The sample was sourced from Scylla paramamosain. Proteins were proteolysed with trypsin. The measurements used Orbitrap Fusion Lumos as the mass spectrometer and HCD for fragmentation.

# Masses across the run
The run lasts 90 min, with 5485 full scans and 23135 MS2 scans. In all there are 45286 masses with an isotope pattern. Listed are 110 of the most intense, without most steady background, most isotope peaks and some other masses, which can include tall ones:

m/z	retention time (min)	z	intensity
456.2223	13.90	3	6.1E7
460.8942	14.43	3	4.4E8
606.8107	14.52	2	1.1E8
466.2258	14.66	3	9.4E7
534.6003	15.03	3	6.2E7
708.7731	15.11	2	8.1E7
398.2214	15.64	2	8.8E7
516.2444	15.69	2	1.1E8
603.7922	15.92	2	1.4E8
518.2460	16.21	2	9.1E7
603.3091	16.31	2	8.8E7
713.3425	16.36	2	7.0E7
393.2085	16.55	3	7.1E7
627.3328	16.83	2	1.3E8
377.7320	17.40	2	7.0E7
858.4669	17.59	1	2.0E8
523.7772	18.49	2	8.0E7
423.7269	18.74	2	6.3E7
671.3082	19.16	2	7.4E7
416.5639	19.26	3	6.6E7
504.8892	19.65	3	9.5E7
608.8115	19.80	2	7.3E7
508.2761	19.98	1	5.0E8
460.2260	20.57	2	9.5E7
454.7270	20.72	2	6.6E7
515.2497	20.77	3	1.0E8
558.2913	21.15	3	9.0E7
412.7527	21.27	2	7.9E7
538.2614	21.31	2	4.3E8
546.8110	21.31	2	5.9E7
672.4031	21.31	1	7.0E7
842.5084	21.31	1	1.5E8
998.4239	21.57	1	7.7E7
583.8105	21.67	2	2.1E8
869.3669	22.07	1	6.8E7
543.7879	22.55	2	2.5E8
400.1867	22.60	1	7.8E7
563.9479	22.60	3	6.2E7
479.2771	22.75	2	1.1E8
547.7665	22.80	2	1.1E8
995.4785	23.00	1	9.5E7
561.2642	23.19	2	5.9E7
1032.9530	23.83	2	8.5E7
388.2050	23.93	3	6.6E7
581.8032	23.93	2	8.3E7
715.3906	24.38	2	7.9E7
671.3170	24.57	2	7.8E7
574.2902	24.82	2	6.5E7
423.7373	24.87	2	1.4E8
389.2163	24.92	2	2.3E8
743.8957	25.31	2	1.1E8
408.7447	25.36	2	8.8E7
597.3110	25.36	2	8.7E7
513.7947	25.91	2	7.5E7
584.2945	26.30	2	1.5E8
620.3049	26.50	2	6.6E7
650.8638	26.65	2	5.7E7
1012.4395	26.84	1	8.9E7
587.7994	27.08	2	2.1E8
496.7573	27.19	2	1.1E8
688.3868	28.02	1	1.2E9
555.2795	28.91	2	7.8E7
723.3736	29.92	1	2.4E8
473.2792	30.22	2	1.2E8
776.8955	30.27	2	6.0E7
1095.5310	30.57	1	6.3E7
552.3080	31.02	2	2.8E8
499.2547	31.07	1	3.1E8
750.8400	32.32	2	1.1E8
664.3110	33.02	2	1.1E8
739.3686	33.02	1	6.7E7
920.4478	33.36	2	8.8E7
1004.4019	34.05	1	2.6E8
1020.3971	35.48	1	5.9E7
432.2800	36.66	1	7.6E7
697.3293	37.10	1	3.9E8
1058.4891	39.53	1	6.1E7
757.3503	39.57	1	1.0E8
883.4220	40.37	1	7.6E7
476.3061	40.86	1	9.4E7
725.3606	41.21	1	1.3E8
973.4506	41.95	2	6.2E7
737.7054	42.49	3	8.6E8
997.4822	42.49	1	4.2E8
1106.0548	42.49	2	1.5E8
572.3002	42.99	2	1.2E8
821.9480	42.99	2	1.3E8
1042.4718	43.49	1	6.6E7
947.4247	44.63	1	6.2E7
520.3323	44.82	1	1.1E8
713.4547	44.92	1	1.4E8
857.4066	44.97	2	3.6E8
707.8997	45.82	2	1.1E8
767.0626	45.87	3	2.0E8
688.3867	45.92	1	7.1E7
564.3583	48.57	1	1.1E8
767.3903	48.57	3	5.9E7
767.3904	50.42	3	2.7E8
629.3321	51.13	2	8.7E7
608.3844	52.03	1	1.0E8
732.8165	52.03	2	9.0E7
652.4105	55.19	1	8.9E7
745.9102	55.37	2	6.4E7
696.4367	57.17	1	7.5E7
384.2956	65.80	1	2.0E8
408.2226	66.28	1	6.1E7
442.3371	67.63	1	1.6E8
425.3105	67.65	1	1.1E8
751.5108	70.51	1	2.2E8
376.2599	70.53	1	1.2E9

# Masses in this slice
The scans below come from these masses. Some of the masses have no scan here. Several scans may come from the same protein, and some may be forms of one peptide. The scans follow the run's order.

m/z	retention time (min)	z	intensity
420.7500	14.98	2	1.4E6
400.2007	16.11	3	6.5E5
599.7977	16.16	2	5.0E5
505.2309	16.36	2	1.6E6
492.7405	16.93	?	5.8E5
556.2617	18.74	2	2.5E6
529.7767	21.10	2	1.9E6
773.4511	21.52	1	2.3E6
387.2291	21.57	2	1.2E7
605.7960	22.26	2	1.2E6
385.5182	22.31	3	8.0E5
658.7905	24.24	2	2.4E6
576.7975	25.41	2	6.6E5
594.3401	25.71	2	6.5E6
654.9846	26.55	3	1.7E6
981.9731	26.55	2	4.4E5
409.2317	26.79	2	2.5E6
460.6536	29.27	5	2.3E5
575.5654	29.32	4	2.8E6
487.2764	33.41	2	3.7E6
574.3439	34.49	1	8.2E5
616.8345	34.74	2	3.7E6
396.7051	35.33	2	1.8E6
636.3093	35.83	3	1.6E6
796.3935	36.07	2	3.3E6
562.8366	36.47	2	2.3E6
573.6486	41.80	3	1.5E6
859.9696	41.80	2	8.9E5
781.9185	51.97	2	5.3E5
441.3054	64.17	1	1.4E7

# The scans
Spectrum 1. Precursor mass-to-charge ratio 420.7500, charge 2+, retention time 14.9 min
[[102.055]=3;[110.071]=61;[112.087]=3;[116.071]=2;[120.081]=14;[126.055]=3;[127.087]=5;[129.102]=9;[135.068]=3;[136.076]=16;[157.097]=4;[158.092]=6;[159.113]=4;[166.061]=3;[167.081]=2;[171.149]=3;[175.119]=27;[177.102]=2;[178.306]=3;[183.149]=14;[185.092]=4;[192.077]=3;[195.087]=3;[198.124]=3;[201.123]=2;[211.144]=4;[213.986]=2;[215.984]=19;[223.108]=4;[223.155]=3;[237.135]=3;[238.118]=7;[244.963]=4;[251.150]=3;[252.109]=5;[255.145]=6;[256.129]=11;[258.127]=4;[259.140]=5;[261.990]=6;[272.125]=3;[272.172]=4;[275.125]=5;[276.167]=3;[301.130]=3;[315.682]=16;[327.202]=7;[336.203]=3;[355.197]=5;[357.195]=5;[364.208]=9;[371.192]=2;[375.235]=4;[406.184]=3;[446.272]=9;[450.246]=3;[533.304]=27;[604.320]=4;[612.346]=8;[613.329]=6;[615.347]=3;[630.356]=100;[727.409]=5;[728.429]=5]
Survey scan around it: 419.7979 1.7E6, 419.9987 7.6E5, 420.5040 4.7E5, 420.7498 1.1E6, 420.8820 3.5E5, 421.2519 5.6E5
Peptide call: LPPSAVTR, 99%
Fragment annotation: 175.119 [y1+] | 276.167 [y2+] | 375.235 [y3+] | 446.272 [y4+] | 533.304 [y5+] | 630.356 [y6+] | 315.682 [y6++] | 727.409 [y7+] | 364.208 [y7++] | 211.144 [b2+] | 158.092 [y1-NH3+] | 259.140 [y2-NH3+] | 612.346 [y6-H2O+] | 613.329 [y6-NH3+] | 183.149 [a2+] | 157.097 [int. PS-CO] | 167.081 [int. PS-H2O] | 185.092 [int. PS] | 201.123 [int. VT] | 238.118 [int. PSA-H2O] | 256.129 [int. PSA] | 355.197 [int. PSAV] | 112.087 [immonium R-NH3]

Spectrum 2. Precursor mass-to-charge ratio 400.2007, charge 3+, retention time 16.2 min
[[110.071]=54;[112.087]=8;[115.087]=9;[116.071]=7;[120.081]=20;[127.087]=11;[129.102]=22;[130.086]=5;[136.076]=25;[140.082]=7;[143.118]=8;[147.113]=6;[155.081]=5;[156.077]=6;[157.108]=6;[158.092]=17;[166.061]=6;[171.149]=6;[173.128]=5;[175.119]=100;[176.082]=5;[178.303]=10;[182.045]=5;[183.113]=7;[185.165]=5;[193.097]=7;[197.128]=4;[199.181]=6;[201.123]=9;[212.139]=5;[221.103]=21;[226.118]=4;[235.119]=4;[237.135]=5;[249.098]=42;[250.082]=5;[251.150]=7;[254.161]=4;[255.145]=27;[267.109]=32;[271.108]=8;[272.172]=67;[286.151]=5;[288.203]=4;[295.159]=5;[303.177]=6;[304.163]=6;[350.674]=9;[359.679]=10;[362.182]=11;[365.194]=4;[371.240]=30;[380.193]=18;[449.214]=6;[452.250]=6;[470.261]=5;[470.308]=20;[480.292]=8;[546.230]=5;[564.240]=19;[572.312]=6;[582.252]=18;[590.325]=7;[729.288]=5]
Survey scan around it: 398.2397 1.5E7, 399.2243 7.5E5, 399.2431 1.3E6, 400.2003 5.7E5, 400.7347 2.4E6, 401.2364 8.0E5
Peptide call: EHLSDM[Oxidation]VVPR, 99%
Fragment annotation: 175.119 [y1+] | 272.172 [y2+] | 371.240 [y3+] | 470.308 [y4+] | 267.109 [b2+] | 380.193 [b3+] | 582.252 [b5+] | 729.288 [b6+] | 157.108 [y1-H2O+] | 158.092 [y1-NH3+] | 254.161 [y2-H2O+] | 255.145 [y2-NH3+] | 249.098 [b2-H2O+] | 362.182 [b3-H2O+] | 449.214 [b4-H2O+] | 564.240 [b5-H2O+] | 173.128 [int. LS-CO] | 183.113 [int. LS-H2O] | 197.128 [int. VP] | 201.123 [int. LS] | 251.150 [int. HL] | 110.071 [immonium H] | 112.087 [immonium R-NH3]

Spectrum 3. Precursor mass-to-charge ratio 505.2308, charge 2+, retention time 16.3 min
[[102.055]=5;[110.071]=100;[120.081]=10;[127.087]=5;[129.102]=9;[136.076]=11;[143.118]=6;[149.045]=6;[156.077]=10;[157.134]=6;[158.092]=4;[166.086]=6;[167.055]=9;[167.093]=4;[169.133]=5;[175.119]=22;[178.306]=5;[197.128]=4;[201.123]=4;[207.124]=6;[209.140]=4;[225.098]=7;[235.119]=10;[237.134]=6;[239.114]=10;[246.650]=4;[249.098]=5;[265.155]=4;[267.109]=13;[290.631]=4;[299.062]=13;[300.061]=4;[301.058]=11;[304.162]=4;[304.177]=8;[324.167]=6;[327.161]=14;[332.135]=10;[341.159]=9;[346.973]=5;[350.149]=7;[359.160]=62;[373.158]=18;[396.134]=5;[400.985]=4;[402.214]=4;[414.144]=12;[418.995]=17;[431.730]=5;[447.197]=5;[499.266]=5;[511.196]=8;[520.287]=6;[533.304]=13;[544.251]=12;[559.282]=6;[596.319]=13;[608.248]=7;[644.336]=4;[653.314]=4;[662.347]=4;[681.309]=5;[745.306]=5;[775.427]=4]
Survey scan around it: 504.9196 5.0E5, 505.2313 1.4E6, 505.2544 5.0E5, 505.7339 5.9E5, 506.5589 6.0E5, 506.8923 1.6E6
Peptide call: HEM[Oxidation]PPHVF, 99%
Fragment annotation: 166.086 [y1+] | 265.155 [y2+] | 402.214 [y3+] | 499.266 [y4+] | 596.319 [y5+] | 267.109 [b2+] | 414.144 [b3+] | 511.196 [b4+] | 608.248 [b5+] | 745.306 [b6+] | 373.158 [b6++] | 249.098 [b2-H2O+] | 350.149 [b3-CH4SO+] | 396.134 [b3-H2O+] | 447.197 [b4-CH4SO+] | 544.251 [b5-CH4SO+] | 681.309 [b6-CH4SO+] | 239.114 [a2+] | 102.055 [immonium E] | 110.071 [immonium H] | 120.081 [immonium F]

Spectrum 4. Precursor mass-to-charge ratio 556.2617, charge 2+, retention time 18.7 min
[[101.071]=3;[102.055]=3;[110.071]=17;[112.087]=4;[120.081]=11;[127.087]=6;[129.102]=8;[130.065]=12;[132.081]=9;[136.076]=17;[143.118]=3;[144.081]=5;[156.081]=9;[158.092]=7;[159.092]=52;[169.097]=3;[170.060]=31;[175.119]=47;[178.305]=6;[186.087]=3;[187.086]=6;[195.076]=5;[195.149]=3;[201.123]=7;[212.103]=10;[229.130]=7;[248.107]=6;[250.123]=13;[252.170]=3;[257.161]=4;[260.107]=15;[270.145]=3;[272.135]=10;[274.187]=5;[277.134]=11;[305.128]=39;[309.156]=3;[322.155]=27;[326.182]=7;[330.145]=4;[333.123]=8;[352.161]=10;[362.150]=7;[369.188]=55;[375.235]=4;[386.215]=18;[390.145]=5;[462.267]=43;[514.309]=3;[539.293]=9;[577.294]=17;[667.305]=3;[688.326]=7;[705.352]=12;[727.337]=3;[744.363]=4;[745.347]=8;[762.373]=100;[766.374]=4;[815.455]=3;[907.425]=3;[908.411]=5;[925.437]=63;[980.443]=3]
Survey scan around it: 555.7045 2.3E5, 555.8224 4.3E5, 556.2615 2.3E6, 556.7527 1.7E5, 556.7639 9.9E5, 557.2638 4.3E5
Peptide call: WYGQDSTVR, 99%
Fragment annotation: 175.119 [y1+] | 274.187 [y2+] | 375.235 [y3+] | 462.267 [y4+] | 577.294 [y5+] | 705.352 [y6+] | 762.373 [y7+] | 925.437 [y8+] | 158.092 [y1-NH3+] | 257.161 [y2-NH3+] | 688.326 [y6-NH3+] | 744.363 [y7-H2O+] | 745.347 [y7-NH3+] | 907.425 [y8-H2O+] | 908.411 [y8-NH3+] | 322.155 [a2+] | 186.087 [int. GQ] | 201.123 [int. TV] | 101.071 [immonium Q] | 112.087 [immonium R-NH3] | 136.076 [immonium Y] | 159.092 [immonium W]

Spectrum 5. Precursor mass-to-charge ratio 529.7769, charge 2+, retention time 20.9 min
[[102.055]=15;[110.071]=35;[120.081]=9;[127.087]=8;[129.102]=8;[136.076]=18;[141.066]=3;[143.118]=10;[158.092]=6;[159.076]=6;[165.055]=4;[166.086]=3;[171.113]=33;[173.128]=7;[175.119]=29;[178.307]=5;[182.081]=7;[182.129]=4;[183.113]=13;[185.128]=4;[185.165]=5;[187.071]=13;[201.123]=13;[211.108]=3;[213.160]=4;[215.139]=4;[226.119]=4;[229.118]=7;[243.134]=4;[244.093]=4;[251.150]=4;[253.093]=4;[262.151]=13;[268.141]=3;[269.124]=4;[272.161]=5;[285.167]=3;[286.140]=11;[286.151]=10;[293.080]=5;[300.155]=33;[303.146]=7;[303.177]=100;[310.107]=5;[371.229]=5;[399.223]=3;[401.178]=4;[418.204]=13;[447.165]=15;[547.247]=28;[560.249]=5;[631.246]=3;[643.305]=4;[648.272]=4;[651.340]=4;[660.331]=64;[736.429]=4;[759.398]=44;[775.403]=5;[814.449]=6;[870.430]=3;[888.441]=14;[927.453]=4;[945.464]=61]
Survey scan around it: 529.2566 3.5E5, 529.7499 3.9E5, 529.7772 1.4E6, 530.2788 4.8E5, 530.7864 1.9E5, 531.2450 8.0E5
Peptide call: LGEVLEDQR, 99%
Fragment annotation: 175.119 [y1+] | 303.177 [y2+] | 418.204 [y3+] | 547.247 [y4+] | 660.331 [y5+] | 759.398 [y6+] | 888.441 [y7+] | 945.464 [y8+] | 171.113 [b2+] | 300.155 [b3+] | 399.223 [b4+] | 158.092 [y1-NH3+] | 285.167 [y2-H2O+] | 286.151 [y2-NH3+] | 401.178 [y3-NH3+] | 643.305 [y5-NH3+] | 870.430 [y7-H2O+] | 927.453 [y8-H2O+] | 143.118 [a2+] | 272.161 [a3+] | 371.229 [a4+] | 159.076 [int. GE-CO] | 185.165 [int. VL-CO] | 187.071 [int. GE] | 201.123 [int. EV-CO] | 211.108 [int. EV-H2O] | 213.160 [int. VL] | 215.139 [int. LE-CO] | 229.118 [int. EV] | 243.134 [int. LE] | 244.093 [int. DQ] | 286.140 [int. GEV] | 102.055 [immonium E]

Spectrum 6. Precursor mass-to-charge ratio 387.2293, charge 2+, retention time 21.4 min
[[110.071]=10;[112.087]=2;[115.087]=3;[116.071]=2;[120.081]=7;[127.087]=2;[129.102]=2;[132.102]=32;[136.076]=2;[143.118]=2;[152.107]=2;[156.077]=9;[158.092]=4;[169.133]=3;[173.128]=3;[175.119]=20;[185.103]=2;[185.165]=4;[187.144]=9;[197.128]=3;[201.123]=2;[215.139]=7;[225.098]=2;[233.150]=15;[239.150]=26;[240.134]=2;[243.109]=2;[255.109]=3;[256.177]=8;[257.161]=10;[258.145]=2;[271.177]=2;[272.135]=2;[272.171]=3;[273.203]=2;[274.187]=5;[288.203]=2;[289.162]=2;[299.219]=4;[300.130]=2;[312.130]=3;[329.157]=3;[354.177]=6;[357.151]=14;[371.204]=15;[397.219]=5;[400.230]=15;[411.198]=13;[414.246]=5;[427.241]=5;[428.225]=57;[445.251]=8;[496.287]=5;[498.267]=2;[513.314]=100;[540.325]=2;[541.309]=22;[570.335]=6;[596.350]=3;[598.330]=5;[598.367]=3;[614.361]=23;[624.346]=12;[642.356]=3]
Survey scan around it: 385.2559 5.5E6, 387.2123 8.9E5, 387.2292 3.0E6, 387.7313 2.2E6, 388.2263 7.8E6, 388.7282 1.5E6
Peptide call: VRDGITL, 95%
Fragment annotation: 132.102 [y1+] | 233.150 [y2+] | 256.177 [b2+] | 371.204 [b3+] | 428.225 [b4+] | 541.309 [b5+] | 642.356 [b6+] | 215.139 [y2-H2O+] | 239.150 [b2-NH3+] | 354.177 [b3-NH3+] | 411.198 [b4-NH3+] | 624.346 [b6-H2O+] | 400.230 [a4+] | 513.314 [a5+] | 614.361 [a6+] | 329.157 [int. RDG] | 112.087 [immonium R-NH3]

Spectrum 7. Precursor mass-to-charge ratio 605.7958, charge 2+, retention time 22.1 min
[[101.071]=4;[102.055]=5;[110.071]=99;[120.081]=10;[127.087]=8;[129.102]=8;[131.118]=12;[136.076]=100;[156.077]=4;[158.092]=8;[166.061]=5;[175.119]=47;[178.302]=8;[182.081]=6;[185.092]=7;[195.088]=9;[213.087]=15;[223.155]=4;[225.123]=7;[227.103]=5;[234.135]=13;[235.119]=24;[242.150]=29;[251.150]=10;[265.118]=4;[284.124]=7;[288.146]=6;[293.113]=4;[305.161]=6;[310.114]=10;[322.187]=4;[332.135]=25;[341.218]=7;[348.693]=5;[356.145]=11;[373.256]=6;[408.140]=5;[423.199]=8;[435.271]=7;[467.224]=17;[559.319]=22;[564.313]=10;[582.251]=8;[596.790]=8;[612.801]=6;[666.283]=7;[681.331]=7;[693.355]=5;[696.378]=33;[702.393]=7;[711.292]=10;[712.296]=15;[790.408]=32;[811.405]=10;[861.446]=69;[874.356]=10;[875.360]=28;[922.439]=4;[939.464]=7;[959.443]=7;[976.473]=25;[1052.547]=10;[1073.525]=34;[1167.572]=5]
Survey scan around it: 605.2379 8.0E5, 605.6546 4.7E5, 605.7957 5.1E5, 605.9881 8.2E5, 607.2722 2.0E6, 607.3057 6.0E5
Peptide call: HPDAPEEIFR, 99%
Fragment annotation: 175.119 [y1+] | 322.187 [y2+] | 435.271 [y3+] | 564.313 [y4+] | 693.355 [y5+] | 790.408 [y6+] | 861.446 [y7+] | 976.473 [y8+] | 1073.525 [y9+] | 235.119 [b2+] | 158.092 [y1-NH3+] | 305.161 [y2-NH3+] | 959.443 [y8-NH3+] | 332.135 [b3-H2O+] | 596.790 [precursor-H2O++] | 185.092 [int. PD-CO] | 213.087 [int. PD] | 227.103 [int. PE] | 284.124 [int. PDA] | 356.145 [int. PEE] | 102.055 [immonium E] | 110.071 [immonium H] | 120.081 [immonium F]

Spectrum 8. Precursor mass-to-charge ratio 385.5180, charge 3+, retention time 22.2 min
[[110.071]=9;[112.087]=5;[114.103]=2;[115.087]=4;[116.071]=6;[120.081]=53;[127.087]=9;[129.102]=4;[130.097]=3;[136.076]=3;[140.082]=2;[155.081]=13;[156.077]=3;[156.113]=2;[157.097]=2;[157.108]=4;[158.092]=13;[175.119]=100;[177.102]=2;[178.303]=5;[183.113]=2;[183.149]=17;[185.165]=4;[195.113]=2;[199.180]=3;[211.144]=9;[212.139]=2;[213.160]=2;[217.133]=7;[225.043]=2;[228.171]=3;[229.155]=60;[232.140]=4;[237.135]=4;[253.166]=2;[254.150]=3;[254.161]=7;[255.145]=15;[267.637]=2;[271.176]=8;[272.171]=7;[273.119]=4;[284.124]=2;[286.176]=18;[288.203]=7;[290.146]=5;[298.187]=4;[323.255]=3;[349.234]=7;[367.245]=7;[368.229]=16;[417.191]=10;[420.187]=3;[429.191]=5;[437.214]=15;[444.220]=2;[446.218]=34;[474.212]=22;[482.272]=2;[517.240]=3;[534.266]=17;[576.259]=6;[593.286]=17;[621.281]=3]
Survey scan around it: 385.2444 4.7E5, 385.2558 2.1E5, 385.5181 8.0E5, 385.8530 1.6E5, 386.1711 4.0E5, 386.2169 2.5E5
Peptide call: RPM[Dioxidation]GFPFDR, 85%
Fragment annotation: 175.119 [y1+] | 290.146 [y2+] | 437.214 [y3+] | 534.266 [y4+] | 267.637 [y4++] | 254.161 [b2+] | 417.191 [b3+] | 474.212 [b4+] | 621.281 [b5+] | 157.108 [y1-H2O+] | 158.092 [y1-NH3+] | 273.119 [y2-NH3+] | 420.187 [y3-NH3+] | 517.240 [y4-NH3+] | 237.135 [b2-NH3+] | 446.218 [a4+] | 593.286 [a5+] | 112.087 [immonium R-NH3] | 120.081 [immonium F]

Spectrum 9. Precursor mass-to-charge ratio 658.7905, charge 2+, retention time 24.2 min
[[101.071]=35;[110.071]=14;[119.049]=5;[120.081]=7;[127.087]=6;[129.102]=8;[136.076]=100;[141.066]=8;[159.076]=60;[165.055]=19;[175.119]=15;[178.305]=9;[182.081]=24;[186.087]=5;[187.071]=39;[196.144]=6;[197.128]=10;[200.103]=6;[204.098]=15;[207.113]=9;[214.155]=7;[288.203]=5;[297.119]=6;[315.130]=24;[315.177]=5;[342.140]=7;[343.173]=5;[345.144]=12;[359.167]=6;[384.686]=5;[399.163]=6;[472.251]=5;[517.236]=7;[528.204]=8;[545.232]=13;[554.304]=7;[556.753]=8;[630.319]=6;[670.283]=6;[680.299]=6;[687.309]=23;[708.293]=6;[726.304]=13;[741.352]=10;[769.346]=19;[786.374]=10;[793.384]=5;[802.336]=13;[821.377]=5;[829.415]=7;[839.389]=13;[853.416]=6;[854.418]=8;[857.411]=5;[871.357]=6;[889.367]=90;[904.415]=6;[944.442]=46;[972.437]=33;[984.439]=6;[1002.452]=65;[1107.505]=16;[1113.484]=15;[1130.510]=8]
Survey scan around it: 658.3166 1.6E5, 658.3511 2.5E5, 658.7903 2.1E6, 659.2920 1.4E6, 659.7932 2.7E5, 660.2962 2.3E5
Peptide call: DAQLSDRGEYY, 99%
Fragment annotation: 182.081 [y1+] | 345.144 [y2+] | 687.309 [y5+] | 802.336 [y6+] | 889.367 [y7+] | 1002.452 [y8+] | 1130.510 [y9+] | 187.071 [b2+] | 315.130 [b3+] | 786.374 [b7+] | 972.437 [b9+] | 670.283 [y5-NH3+] | 871.357 [y7-H2O+] | 984.439 [y8-H2O+] | 1113.484 [y9-NH3+] | 556.753 [y9-H2O++] | 297.119 [b3-H2O+] | 769.346 [b7-NH3+] | 384.686 [b7-H2O++] | 159.076 [a2+] | 944.442 [a9+] | 200.103 [int. AQ] | 343.173 [int. RGE] | 359.167 [int. SDR] | 472.251 [int. LSDR] | 101.071 [immonium Q] | 136.076 [immonium Y]

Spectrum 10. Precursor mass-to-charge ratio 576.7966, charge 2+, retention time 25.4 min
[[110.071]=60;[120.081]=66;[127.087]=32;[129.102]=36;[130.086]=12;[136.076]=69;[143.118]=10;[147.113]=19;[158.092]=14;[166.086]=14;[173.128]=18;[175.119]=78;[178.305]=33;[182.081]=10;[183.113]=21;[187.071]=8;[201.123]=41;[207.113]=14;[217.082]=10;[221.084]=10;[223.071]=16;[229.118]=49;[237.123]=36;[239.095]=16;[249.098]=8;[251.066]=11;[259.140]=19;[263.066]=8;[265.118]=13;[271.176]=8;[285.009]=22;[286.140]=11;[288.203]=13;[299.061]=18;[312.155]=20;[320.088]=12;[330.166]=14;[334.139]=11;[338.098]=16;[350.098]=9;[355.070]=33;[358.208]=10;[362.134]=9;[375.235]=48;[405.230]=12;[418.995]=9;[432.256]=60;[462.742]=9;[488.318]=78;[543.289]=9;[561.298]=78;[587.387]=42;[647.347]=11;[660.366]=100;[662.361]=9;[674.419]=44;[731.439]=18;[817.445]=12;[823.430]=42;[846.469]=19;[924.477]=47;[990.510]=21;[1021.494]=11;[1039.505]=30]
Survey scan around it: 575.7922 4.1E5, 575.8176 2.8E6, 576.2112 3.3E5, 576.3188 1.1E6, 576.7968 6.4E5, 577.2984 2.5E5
Peptide call: LDTYVEGVTR, 99%
Fragment annotation: 175.119 [y1+] | 375.235 [y3+] | 432.256 [y4+] | 561.298 [y5+] | 660.366 [y6+] | 823.430 [y7+] | 924.477 [y8+] | 462.742 [y8++] | 1039.505 [y9+] | 229.118 [b2+] | 330.166 [b3+] | 158.092 [y1-NH3+] | 259.140 [y2-NH3+] | 358.208 [y3-NH3+] | 543.289 [y5-H2O+] | 1021.494 [y9-H2O+] | 312.155 [b3-H2O+] | 201.123 [a2+] | 187.071 [int. EG] | 217.082 [int. DT] | 237.123 [int. TY-CO] | 265.118 [int. TY] | 286.140 [int. VEG] | 136.076 [immonium Y]

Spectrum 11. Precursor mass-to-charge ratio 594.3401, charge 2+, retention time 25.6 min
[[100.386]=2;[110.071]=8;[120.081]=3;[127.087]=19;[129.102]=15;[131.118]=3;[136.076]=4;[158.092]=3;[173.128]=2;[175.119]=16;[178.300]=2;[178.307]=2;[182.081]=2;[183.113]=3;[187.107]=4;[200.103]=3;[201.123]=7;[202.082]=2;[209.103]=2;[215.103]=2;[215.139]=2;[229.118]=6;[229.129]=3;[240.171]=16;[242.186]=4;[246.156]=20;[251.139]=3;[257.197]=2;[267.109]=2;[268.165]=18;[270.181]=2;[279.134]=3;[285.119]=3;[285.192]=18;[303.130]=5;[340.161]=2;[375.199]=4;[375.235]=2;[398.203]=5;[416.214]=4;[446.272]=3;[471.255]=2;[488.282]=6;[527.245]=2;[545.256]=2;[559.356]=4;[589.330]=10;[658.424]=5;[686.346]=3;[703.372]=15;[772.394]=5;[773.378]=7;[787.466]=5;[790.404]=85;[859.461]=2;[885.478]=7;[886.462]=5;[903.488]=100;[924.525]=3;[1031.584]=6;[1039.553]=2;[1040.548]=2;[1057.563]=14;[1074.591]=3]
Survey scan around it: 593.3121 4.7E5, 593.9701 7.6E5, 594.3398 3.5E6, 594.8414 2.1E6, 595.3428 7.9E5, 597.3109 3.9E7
Peptide call: IK[Carbamyl]ISNTLEAR, 90%
Fragment annotation: 175.119 [y1+] | 246.156 [y2+] | 375.199 [y3+] | 488.282 [y4+] | 589.330 [y5+] | 703.372 [y6+] | 790.404 [y7+] | 903.488 [y8+] | 1074.591 [y9+] | 285.192 [b2+] | 158.092 [y1-NH3+] | 229.129 [y2-NH3+] | 471.255 [y4-NH3+] | 686.346 [y6-NH3+] | 772.394 [y7-H2O+] | 773.378 [y7-NH3+] | 885.478 [y8-H2O+] | 886.462 [y8-NH3+] | 1057.563 [y9-NH3+] | 268.165 [b2-NH3+] | 257.197 [a2+] | 173.128 [int. IS-CO] | 183.113 [int. IS-H2O] | 201.123 [int. IS] | 202.082 [int. SN] | 215.139 [int. TL] | 285.119 [int. SNT-H2O] | 303.130 [int. SNT] | 416.214 [int. ISNT]

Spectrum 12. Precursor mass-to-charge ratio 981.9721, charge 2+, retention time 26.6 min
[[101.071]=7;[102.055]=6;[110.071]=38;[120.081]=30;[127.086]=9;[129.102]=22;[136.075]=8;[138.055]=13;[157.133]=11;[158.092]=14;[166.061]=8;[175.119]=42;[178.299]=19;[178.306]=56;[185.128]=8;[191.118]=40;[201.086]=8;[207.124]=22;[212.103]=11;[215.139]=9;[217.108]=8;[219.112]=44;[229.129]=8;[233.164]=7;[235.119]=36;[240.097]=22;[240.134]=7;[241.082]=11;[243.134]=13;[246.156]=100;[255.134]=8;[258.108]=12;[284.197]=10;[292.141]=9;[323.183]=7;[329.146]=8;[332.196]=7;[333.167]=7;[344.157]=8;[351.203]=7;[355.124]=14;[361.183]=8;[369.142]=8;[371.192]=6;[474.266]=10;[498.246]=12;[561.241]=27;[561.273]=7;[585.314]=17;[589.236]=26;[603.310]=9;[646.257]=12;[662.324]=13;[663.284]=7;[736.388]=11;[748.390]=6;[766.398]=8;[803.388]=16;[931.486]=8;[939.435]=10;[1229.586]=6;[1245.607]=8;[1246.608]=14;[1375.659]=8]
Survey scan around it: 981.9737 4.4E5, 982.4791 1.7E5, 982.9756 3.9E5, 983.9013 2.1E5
Peptide call: AFIEQEANEKAEEIDAR, 99%
Fragment annotation: 175.119 [y1+] | 246.156 [y2+] | 361.183 [y3+] | 474.266 [y4+] | 603.310 [y5+] | 803.388 [y7+] | 931.486 [y8+] | 1245.607 [y11+] | 219.112 [b2+] | 332.196 [b3+] | 158.092 [y1-NH3+] | 229.129 [y2-NH3+] | 344.157 [y3-NH3+] | 191.118 [a2+] | 329.146 [int. QEA] | 371.192 [int. IEQ] | 101.071 [immonium Q] | 102.055 [immonium E] | 120.081 [immonium F]

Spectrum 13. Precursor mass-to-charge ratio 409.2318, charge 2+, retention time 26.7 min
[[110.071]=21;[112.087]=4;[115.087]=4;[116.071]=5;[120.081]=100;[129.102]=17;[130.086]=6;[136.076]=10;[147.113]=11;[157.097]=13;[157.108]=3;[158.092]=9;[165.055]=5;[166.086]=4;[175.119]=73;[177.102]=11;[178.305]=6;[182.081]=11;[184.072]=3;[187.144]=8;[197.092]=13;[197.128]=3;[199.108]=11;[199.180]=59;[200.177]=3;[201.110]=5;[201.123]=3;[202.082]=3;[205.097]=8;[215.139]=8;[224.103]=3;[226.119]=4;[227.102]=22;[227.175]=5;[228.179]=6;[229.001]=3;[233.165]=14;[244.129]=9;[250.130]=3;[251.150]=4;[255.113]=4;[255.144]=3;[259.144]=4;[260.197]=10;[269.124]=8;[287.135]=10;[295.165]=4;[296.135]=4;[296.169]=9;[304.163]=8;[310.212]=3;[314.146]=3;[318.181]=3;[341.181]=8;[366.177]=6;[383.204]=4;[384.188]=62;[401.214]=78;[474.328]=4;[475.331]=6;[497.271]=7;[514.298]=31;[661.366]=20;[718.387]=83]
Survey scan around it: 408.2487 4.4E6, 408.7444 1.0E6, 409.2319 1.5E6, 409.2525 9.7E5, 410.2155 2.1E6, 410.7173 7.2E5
Peptide call: VGFLPER, 99%
Fragment annotation: 175.119 [y1+] | 401.214 [y3+] | 661.366 [y5+] | 718.387 [y6+] | 157.097 [b2+] | 304.163 [b3+] | 514.298 [b5+] | 157.108 [y1-H2O+] | 158.092 [y1-NH3+] | 287.135 [y2-NH3+] | 383.204 [y3-H2O+] | 384.188 [y3-NH3+] | 497.271 [y4-NH3+] | 129.102 [a2+] | 177.102 [int. GF-CO] | 199.108 [int. PE-CO] | 205.097 [int. GF] | 227.102 [int. PE] | 318.181 [int. GFL] | 112.087 [immonium R-NH3] | 120.081 [immonium F]

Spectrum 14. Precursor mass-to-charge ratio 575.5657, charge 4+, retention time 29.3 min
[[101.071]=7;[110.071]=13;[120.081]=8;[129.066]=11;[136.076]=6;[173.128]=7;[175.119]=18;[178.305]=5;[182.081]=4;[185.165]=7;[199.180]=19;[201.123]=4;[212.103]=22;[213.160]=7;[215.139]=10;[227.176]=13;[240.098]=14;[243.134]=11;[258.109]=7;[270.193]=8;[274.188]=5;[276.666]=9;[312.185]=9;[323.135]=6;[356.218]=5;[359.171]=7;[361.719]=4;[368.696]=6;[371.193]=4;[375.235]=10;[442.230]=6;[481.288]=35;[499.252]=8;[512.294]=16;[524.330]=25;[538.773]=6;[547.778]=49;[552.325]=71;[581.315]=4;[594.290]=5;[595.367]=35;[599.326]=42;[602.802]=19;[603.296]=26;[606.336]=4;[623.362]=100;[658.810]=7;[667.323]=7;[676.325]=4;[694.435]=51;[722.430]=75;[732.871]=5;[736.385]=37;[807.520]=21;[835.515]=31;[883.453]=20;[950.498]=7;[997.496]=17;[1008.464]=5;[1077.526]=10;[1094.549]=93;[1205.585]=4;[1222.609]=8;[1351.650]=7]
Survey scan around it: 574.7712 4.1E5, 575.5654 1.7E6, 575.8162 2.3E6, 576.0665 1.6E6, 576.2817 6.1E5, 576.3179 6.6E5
Peptide call: RIPNAAVLLEQPNFHSHTVR, 99%
Fragment annotation: 175.119 [y1+] | 274.188 [y2+] | 375.235 [y3+] | 512.294 [y4+] | 599.326 [y5+] | 736.385 [y6+] | 368.696 [y6++] | 883.453 [y7+] | 442.230 [y7++] | 997.496 [y8+] | 499.252 [y8++] | 1094.549 [y9+] | 547.778 [y9++] | 1222.609 [y10+] | 1351.650 [y11+] | 676.325 [y11++] | 732.871 [y12++] | 270.193 [b2+] | 481.288 [b4+] | 552.325 [b5+] | 276.666 [b5++] | 623.362 [b6+] | 312.185 [b6++] | 722.430 [b7+] | 361.719 [b7++] | 835.515 [b8+] | 581.315 [y5-H2O+] | 1077.526 [y9-NH3+] | 538.773 [y9-H2O++] | 1205.585 [y10-NH3+] | 602.802 [y10-H2O++] | 603.296 [y10-NH3++] | 667.323 [y11-H2O++] | 606.336 [b6-NH3+] | 524.330 [a5+] | 595.367 [a6+] | 694.435 [a7+] | 807.520 [a8+] | 173.128 [int. TV-CO] | 185.165 [int. VL-CO] | 199.180 [int. LL-CO] | 201.123 [int. TV] | 212.103 [int. PN] | 213.160 [int. VL] | 215.139 [int. LE-CO] | 227.176 [int. LL] | 240.098 [int. EQ-H2O] | 243.134 [int. LE] | 258.109 [int. EQ] | 356.218 [int. LLE] | 359.171 [int. PNF] | 371.193 [int. LEQ] | 101.071 [immonium Q] | 110.071 [immonium H] | 120.081 [immonium F]

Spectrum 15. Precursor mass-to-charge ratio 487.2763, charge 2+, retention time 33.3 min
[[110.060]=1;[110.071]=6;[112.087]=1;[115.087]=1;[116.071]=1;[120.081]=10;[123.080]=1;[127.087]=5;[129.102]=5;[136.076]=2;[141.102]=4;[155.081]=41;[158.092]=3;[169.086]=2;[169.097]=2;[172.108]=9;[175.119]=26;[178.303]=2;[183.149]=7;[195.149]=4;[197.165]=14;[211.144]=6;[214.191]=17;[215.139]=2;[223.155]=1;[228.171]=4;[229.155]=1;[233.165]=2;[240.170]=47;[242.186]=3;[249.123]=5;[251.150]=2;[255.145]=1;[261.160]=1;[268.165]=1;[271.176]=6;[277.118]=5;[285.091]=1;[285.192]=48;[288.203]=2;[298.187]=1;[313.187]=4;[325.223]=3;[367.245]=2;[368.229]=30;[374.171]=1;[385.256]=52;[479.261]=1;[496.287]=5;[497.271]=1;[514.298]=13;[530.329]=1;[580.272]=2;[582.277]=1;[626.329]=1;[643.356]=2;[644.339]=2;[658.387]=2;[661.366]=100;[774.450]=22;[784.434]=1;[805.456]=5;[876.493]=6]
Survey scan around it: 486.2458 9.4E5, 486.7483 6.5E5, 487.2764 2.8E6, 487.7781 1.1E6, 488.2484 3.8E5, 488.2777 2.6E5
Peptide call: PAFQELIR, 85%
Fragment annotation: 175.119 [y1+] | 288.203 [y2+] | 530.329 [y4+] | 658.387 [y5+] | 805.456 [y6+] | 876.493 [y7+] | 169.097 [b2+] | 158.092 [y1-NH3+] | 271.176 [y2-NH3+] | 141.102 [a2+] | 112.087 [immonium R-NH3] | 120.081 [immonium F]

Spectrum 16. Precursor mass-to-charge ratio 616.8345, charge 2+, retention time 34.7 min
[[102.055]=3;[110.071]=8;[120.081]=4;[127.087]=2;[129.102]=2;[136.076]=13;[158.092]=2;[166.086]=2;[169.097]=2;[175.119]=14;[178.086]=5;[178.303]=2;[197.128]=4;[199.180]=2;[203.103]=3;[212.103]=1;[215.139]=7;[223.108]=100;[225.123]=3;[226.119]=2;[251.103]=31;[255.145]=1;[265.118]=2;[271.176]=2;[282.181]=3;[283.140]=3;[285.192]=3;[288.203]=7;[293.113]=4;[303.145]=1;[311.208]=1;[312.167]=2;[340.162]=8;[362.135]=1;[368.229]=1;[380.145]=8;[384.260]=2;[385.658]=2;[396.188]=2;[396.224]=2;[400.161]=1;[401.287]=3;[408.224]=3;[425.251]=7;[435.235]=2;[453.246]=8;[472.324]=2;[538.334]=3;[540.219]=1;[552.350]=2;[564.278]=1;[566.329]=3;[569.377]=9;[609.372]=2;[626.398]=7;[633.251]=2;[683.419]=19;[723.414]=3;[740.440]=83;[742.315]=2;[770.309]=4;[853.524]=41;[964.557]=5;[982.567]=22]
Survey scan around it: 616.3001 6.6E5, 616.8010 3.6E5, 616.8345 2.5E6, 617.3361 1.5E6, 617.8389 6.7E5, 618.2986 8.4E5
Peptide call: SYELGGGPAIIR, 99%
Fragment annotation: 175.119 [y1+] | 288.203 [y2+] | 401.287 [y3+] | 472.324 [y4+] | 569.377 [y5+] | 626.398 [y6+] | 683.419 [y7+] | 740.440 [y8+] | 853.524 [y9+] | 982.567 [y10+] | 251.103 [b2+] | 380.145 [b3+] | 158.092 [y1-NH3+] | 271.176 [y2-NH3+] | 384.260 [y3-NH3+] | 552.350 [y5-NH3+] | 609.372 [y6-NH3+] | 723.414 [y8-NH3+] | 964.557 [y10-H2O+] | 362.135 [b3-H2O+] | 223.108 [a2+] | 169.097 [int. PA] | 212.103 [int. GGP] | 226.119 [int. GPA] | 265.118 [int. YE-CO] | 282.181 [int. PAI] | 283.140 [int. GGPA] | 293.113 [int. YE] | 102.055 [immonium E] | 136.076 [immonium Y]

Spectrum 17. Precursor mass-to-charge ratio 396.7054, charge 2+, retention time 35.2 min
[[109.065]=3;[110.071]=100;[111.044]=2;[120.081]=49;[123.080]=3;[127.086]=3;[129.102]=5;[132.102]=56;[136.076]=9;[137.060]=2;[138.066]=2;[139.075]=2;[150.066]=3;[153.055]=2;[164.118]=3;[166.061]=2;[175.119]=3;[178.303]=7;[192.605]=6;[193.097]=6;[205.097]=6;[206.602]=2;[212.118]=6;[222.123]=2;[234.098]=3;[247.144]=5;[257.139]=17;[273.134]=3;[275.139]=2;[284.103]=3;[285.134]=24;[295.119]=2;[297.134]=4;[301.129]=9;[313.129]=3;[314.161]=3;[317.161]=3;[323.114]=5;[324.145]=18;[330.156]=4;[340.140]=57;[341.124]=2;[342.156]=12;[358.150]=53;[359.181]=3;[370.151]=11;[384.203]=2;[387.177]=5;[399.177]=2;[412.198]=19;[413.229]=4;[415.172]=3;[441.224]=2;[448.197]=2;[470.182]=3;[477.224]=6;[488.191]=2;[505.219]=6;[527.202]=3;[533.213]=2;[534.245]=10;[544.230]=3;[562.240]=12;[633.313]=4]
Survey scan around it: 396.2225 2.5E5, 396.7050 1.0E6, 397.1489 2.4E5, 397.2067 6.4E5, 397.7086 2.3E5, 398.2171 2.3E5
Peptide call: GYHFGVL, 80%
Fragment annotation: 132.102 [y1+] | 358.150 [b3+] | 505.219 [b4+] | 562.240 [b5+] | 340.140 [b3-H2O+] | 544.230 [b5-H2O+] | 193.097 [a2+] | 330.156 [a3+] | 477.224 [a4+] | 534.245 [a5+] | 205.097 [int. FG] | 257.139 [int. HF-CO] | 273.134 [int. YH-CO] | 285.134 [int. HF] | 301.129 [int. YH] | 342.156 [int. HFG] | 441.224 [int. HFGV] | 448.197 [int. YHF] | 110.071 [immonium H] | 120.081 [immonium F] | 136.076 [immonium Y]

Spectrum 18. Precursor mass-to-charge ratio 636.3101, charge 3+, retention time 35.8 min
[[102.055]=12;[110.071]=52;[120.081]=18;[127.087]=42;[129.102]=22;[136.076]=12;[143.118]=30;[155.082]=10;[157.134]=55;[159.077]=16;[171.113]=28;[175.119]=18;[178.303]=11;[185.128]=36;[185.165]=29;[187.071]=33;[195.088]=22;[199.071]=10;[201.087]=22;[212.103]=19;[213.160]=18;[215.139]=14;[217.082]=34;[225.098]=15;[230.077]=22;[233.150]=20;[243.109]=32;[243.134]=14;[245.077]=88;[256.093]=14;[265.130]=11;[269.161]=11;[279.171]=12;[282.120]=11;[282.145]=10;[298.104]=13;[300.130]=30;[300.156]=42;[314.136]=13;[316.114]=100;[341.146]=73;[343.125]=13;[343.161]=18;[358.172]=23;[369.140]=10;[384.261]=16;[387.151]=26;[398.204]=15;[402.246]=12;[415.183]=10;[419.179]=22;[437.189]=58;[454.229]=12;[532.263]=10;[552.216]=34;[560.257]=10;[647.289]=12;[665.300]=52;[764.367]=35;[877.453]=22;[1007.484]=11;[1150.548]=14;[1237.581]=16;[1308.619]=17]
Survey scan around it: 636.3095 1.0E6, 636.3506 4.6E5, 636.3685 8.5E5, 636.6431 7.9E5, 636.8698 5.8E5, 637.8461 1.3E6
Peptide call: LADEAVASGSELVLDHGHS, 99%
Fragment annotation: 243.109 [y2+] | 300.130 [y3+] | 437.189 [y4+] | 552.216 [y5+] | 665.300 [y6+] | 764.367 [y7+] | 877.453 [y8+] | 1150.548 [y11+] | 1237.581 [y12+] | 1308.619 [y13+] | 185.128 [b2+] | 300.156 [b3+] | 225.098 [y2-H2O+] | 282.120 [y3-H2O+] | 419.179 [y4-H2O+] | 647.289 [y6-H2O+] | 282.145 [b3-H2O+] | 157.134 [a2+] | 298.104 [int. ADE-H2O] | 316.114 [int. ADE] | 387.151 [int. ADEA] | 415.183 [int. DEAV] | 102.055 [immonium E] | 110.071 [immonium H]

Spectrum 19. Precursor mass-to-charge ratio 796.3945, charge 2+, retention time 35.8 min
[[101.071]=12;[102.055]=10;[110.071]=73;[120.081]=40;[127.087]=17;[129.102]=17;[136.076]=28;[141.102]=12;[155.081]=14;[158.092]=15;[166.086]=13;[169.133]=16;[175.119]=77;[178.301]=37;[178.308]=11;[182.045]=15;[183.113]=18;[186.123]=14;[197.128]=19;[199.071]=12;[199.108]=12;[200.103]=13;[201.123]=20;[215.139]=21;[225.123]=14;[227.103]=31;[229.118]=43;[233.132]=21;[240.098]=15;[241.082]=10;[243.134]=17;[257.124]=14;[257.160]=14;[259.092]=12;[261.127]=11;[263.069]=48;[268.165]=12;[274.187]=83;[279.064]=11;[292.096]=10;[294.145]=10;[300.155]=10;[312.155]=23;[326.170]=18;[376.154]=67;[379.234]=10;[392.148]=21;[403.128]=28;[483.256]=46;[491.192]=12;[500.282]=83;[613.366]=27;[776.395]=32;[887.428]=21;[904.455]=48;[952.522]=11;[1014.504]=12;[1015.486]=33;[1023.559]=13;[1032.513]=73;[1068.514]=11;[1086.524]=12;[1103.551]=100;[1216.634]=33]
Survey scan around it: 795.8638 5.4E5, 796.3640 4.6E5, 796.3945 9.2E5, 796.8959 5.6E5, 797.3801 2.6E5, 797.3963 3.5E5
Peptide call: LDM[Oxidation]LAQQM[Dioxidation]LPEVR, 90%
Fragment annotation: 175.119 [y1+] | 274.187 [y2+] | 500.282 [y4+] | 613.366 [y5+] | 776.395 [y6+] | 904.455 [y7+] | 1032.513 [y8+] | 1103.551 [y9+] | 1216.634 [y10+] | 229.118 [b2+] | 376.154 [b3+] | 158.092 [y1-NH3+] | 257.160 [y2-NH3+] | 483.256 [y4-NH3+] | 887.428 [y7-NH3+] | 1014.504 [y8-H2O+] | 1015.486 [y8-NH3+] | 1086.524 [y9-NH3+] | 312.155 [b3-CH4SO+] | 201.123 [a2+] | 199.108 [int. PE-CO] | 200.103 [int. AQ] | 227.103 [int. PE] | 233.132 [int. M[Oxidation]L-CO] | 257.124 [int. QQ] | 261.127 [int. M[Oxidation]L] | 263.069 [int. DM[Oxidation]] | 292.096 [int. QM[Dioxidation]] | 326.170 [int. PEV] | 491.192 [int. AQQM[Dioxidation]] | 101.071 [immonium Q] | 102.055 [immonium E]

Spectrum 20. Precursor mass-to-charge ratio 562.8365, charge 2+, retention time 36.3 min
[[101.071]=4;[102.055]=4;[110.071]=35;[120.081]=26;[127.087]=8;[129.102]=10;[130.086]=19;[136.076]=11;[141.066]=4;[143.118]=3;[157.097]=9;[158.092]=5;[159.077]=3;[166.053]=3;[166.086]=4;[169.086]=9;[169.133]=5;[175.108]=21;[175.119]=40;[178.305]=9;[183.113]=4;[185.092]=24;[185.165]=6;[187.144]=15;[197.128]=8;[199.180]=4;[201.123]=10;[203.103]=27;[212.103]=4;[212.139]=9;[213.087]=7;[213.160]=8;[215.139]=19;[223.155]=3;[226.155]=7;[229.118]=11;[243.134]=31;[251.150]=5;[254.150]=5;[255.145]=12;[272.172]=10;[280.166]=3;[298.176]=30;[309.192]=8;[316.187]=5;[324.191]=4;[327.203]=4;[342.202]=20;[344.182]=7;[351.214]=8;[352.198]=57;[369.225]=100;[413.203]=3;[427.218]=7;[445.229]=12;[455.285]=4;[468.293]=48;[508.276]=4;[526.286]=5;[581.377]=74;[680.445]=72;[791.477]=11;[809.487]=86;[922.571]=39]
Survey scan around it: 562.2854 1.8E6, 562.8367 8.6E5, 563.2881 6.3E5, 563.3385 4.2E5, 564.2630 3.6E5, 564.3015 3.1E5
Peptide call: TTIEVLVPPR, 99%
Fragment annotation: 175.119 [y1+] | 272.172 [y2+] | 369.225 [y3+] | 468.293 [y4+] | 581.377 [y5+] | 680.445 [y6+] | 809.487 [y7+] | 922.571 [y8+] | 203.103 [b2+] | 316.187 [b3+] | 445.229 [b4+] | 158.092 [y1-NH3+] | 255.145 [y2-NH3+] | 351.214 [y3-H2O+] | 352.198 [y3-NH3+] | 791.477 [y7-H2O+] | 185.092 [b2-H2O+] | 298.176 [b3-H2O+] | 427.218 [b4-H2O+] | 526.286 [b5-H2O+] | 175.108 [a2+] | 169.133 [int. VP-CO] | 185.165 [int. VL-CO] | 187.144 [int. TI-CO] | 197.128 [int. VP] | 201.123 [int. EV-CO] | 213.160 [int. VL] | 215.139 [int. TI] | 229.118 [int. EV] | 243.134 [int. IE] | 324.191 [int. IEV-H2O] | 342.202 [int. IEV] | 344.182 [int. TIE] | 455.285 [int. IEVL] | 102.055 [immonium E]

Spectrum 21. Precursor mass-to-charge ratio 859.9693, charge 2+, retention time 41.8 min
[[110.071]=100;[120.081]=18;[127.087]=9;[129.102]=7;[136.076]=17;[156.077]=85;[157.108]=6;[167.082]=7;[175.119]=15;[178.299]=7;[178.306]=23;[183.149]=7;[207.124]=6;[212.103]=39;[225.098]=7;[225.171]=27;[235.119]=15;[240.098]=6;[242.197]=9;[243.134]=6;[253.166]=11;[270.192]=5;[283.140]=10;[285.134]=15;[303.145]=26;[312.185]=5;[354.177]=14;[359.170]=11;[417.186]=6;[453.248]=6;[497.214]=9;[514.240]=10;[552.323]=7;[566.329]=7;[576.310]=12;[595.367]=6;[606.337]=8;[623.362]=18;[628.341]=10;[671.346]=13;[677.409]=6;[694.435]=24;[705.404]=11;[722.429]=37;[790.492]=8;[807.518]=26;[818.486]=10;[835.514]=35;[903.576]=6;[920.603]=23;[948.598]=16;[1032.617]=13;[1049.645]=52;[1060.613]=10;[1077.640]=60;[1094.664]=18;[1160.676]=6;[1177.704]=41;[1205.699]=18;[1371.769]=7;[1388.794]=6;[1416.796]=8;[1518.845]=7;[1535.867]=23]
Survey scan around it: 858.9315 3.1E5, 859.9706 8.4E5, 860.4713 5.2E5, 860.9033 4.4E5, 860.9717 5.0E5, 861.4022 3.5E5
Against scan 14, the neutral mass is about 580.31 Da lighter. Shared peaks include that scan's b2+, b5+, b6+, b7+ and b8+. Moved by the same mass: scan 14's y6+ to 156.077 (y1+ here), y7+ to 303.145 (y2+ here), y8+ to 417.186 (y3+ here), y9+ to 514.240 (y4+ here).
Peptide call: RIPNAAVLLEQPNFH, 99%
Fragment annotation: 156.077 [y1+] | 303.145 [y2+] | 417.186 [y3+] | 514.240 [y4+] | 270.192 [b2+] | 552.323 [b5+] | 623.362 [b6+] | 722.429 [b7+] | 835.514 [b8+] | 948.598 [b9+] | 1077.640 [b10+] | 1205.699 [b11+] | 1416.796 [b13+] | 285.134 [y2-H2O+] | 497.214 [y4-NH3+] | 253.166 [b2-NH3+] | 606.337 [b6-NH3+] | 705.404 [b7-NH3+] | 818.486 [b8-NH3+] | 1060.613 [b10-NH3+] | 242.197 [a2+] | 595.367 [a6+] | 694.435 [a7+] | 807.518 [a8+] | 920.603 [a9+] | 1049.645 [a10+] | 1177.704 [a11+] | 1388.794 [a13+] | 212.103 [int. PN] | 243.134 [int. LE] | 283.140 [int. PNA] | 354.177 [int. PNAA] | 359.170 [int. PNF] | 453.248 [int. PNAAV] | 566.329 [int. PNAAVL] | 110.071 [immonium H] | 120.081 [immonium F]

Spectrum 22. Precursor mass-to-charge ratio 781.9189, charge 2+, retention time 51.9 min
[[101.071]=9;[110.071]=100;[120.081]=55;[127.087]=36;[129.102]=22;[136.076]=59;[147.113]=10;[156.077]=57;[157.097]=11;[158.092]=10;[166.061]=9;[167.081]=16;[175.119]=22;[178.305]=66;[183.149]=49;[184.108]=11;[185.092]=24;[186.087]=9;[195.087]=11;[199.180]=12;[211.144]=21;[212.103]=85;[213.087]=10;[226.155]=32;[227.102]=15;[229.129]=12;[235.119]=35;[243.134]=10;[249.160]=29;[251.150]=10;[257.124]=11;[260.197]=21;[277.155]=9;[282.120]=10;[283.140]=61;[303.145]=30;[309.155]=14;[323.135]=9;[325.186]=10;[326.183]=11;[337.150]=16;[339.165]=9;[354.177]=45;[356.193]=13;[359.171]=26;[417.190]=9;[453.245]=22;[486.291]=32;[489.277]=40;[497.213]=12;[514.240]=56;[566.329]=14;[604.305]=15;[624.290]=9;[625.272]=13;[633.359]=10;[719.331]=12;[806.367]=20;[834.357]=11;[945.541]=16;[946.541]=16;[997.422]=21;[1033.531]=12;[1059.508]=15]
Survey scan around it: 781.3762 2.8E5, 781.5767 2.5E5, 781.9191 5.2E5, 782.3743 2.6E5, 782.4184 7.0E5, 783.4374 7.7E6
Relative to scan 21, this peptide measures about 156.10 Da lighter. The peaks in common include that scan's y1+, y2+, y3+ and y4+. Shifted by that mass: that scan's b7+ to 566.329 (b6+ here).
Peptide call: IPNAAVLLEQPNFH, 99%
Fragment annotation: 156.077 [y1+] | 303.145 [y2+] | 417.190 [y3+] | 514.240 [y4+] | 211.144 [b2+] | 325.186 [b3+] | 566.329 [b6+] | 497.213 [y4-NH3+] | 625.272 [y5-NH3+] | 183.149 [a2+] | 257.124 [int. NAA] | 283.140 [int. PNA] | 354.177 [int. PNAA] | 356.193 [int. NAAV] | 359.171 [int. PNF] | 453.245 [int. PNAAV] | 101.071 [immonium Q] | 110.071 [immonium H] | 120.081 [immonium F]

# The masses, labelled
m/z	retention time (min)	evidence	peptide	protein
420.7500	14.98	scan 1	LPPSAVTR	Basement membrane-specific heparan sulfate proteoglycan core protein (A0AAW0UMJ9)
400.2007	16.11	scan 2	EHLSDM[Oxidation]VVPR	V-type proton ATPase subunit C (A0AAW0SPP5)
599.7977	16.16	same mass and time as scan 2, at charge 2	EHLSDM[Oxidation]VVPR	V-type proton ATPase subunit C (A0AAW0SPP5)
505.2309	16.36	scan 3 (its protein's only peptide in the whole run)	HEM[Oxidation]PPHVF	Myosin heavy chain (A0AAW0T1N7) (rests on one peptide)
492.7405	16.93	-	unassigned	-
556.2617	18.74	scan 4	WYGQDSTVR	Basement membrane-specific heparan sulfate proteoglycan core protein (A0AAW0UMJ9)
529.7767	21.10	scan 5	LGEVLEDQR	V-type proton ATPase subunit C (A0AAW0SPP5)
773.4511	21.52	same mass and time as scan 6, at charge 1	VRDGITL	Voltage-dependent anion-selective channel protein 3 (A0AAW0TLF0)
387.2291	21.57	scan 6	VRDGITL	Voltage-dependent anion-selective channel protein 3 (A0AAW0TLF0)
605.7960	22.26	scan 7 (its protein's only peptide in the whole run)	HPDAPEEIFR	DH domain-containing protein (A0AAW0TL61) (rests on one peptide)
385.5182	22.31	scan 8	RPM[Dioxidation]GFPFDR	Tyrosinase copper-binding domain-containing protein (A0AAW0UDF1)
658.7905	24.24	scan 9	DAQLSDRGEYY	Basement membrane-specific heparan sulfate proteoglycan core protein (A0AAW0UMJ9)
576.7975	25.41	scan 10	LDTYVEGVTR	V-type proton ATPase subunit C (A0AAW0SPP5)
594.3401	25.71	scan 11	IK[Carbamyl]ISNTLEAR	Uncharacterized protein (A0AAW0T7W8)
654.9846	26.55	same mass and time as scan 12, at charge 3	AFIEQEANEKAEEIDAR	Uncharacterized protein (A0AAW0T7W8)
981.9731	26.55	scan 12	AFIEQEANEKAEEIDAR	Uncharacterized protein (A0AAW0T7W8)
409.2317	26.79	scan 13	VGFLPER	Electron transfer flavoprotein alpha/beta-subunit N-terminal domain-containing protein (A0AAW0UT87)
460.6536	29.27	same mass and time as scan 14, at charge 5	RIPNAAVLLEQPNFHSHTVR	Tyrosinase copper-binding domain-containing protein (A0AAW0UDF1)
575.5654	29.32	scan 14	RIPNAAVLLEQPNFHSHTVR	Tyrosinase copper-binding domain-containing protein (A0AAW0UDF1)
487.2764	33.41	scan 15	PAFQELIR	Tyrosinase copper-binding domain-containing protein (A0AAW0UDF1)
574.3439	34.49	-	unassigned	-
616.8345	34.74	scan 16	SYELGGGPAIIR	Basement membrane-specific heparan sulfate proteoglycan core protein (A0AAW0UMJ9)
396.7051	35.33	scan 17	GYHFGVL (uncertain)	Voltage-dependent anion-selective channel protein 3 (A0AAW0TLF0), if the peptide is right
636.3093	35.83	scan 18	LADEAVASGSELVLDHGHS	Tyrosinase copper-binding domain-containing protein (A0AAW0UDF1)
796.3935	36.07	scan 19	LDM[Oxidation]LAQQM[Dioxidation]LPEVR	Uncharacterized protein (A0AAW0T7W8)
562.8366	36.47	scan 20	TTIEVLVPPR	Basement membrane-specific heparan sulfate proteoglycan core protein (A0AAW0UMJ9)
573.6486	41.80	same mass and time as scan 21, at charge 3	RIPNAAVLLEQPNFH	Tyrosinase copper-binding domain-containing protein (A0AAW0UDF1)
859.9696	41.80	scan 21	RIPNAAVLLEQPNFH	Tyrosinase copper-binding domain-containing protein (A0AAW0UDF1)
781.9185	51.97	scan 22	IPNAAVLLEQPNFH	Tyrosinase copper-binding domain-containing protein (A0AAW0UDF1)
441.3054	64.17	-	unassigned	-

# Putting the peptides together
- Scans 1, 4, 9, 16 and 20: 5 peptides of Basement membrane-specific heparan sulfate proteoglycan core protein (O3P69_003490, A0AAW0UMJ9). These scans cover residues 1169-1179, 1672-1681, 1807-1814, 2584-2592 and 2611-2622 of its 2735 residues.
- Scans 2, 5 and 10: 3 peptides of V-type proton ATPase subunit C (O3P69_009993, A0AAW0SPP5). These scans cover residues 63-72, 78-86 and 204-213 of its 386 residues.
- Scans 8, 14, 15, 18, 21 and 22: 6 peptides of Tyrosinase copper-binding domain-containing protein (O3P69_004988, A0AAW0UDF1). These scans cover residues 544-570 and 629-657 of its 834 residues.
- Scans 11, 12 and 19: 3 peptides of Uncharacterized protein (O3P69_015884, A0AAW0T7W8). These scans cover residues 17-33 and 191-213 of its 227 residues.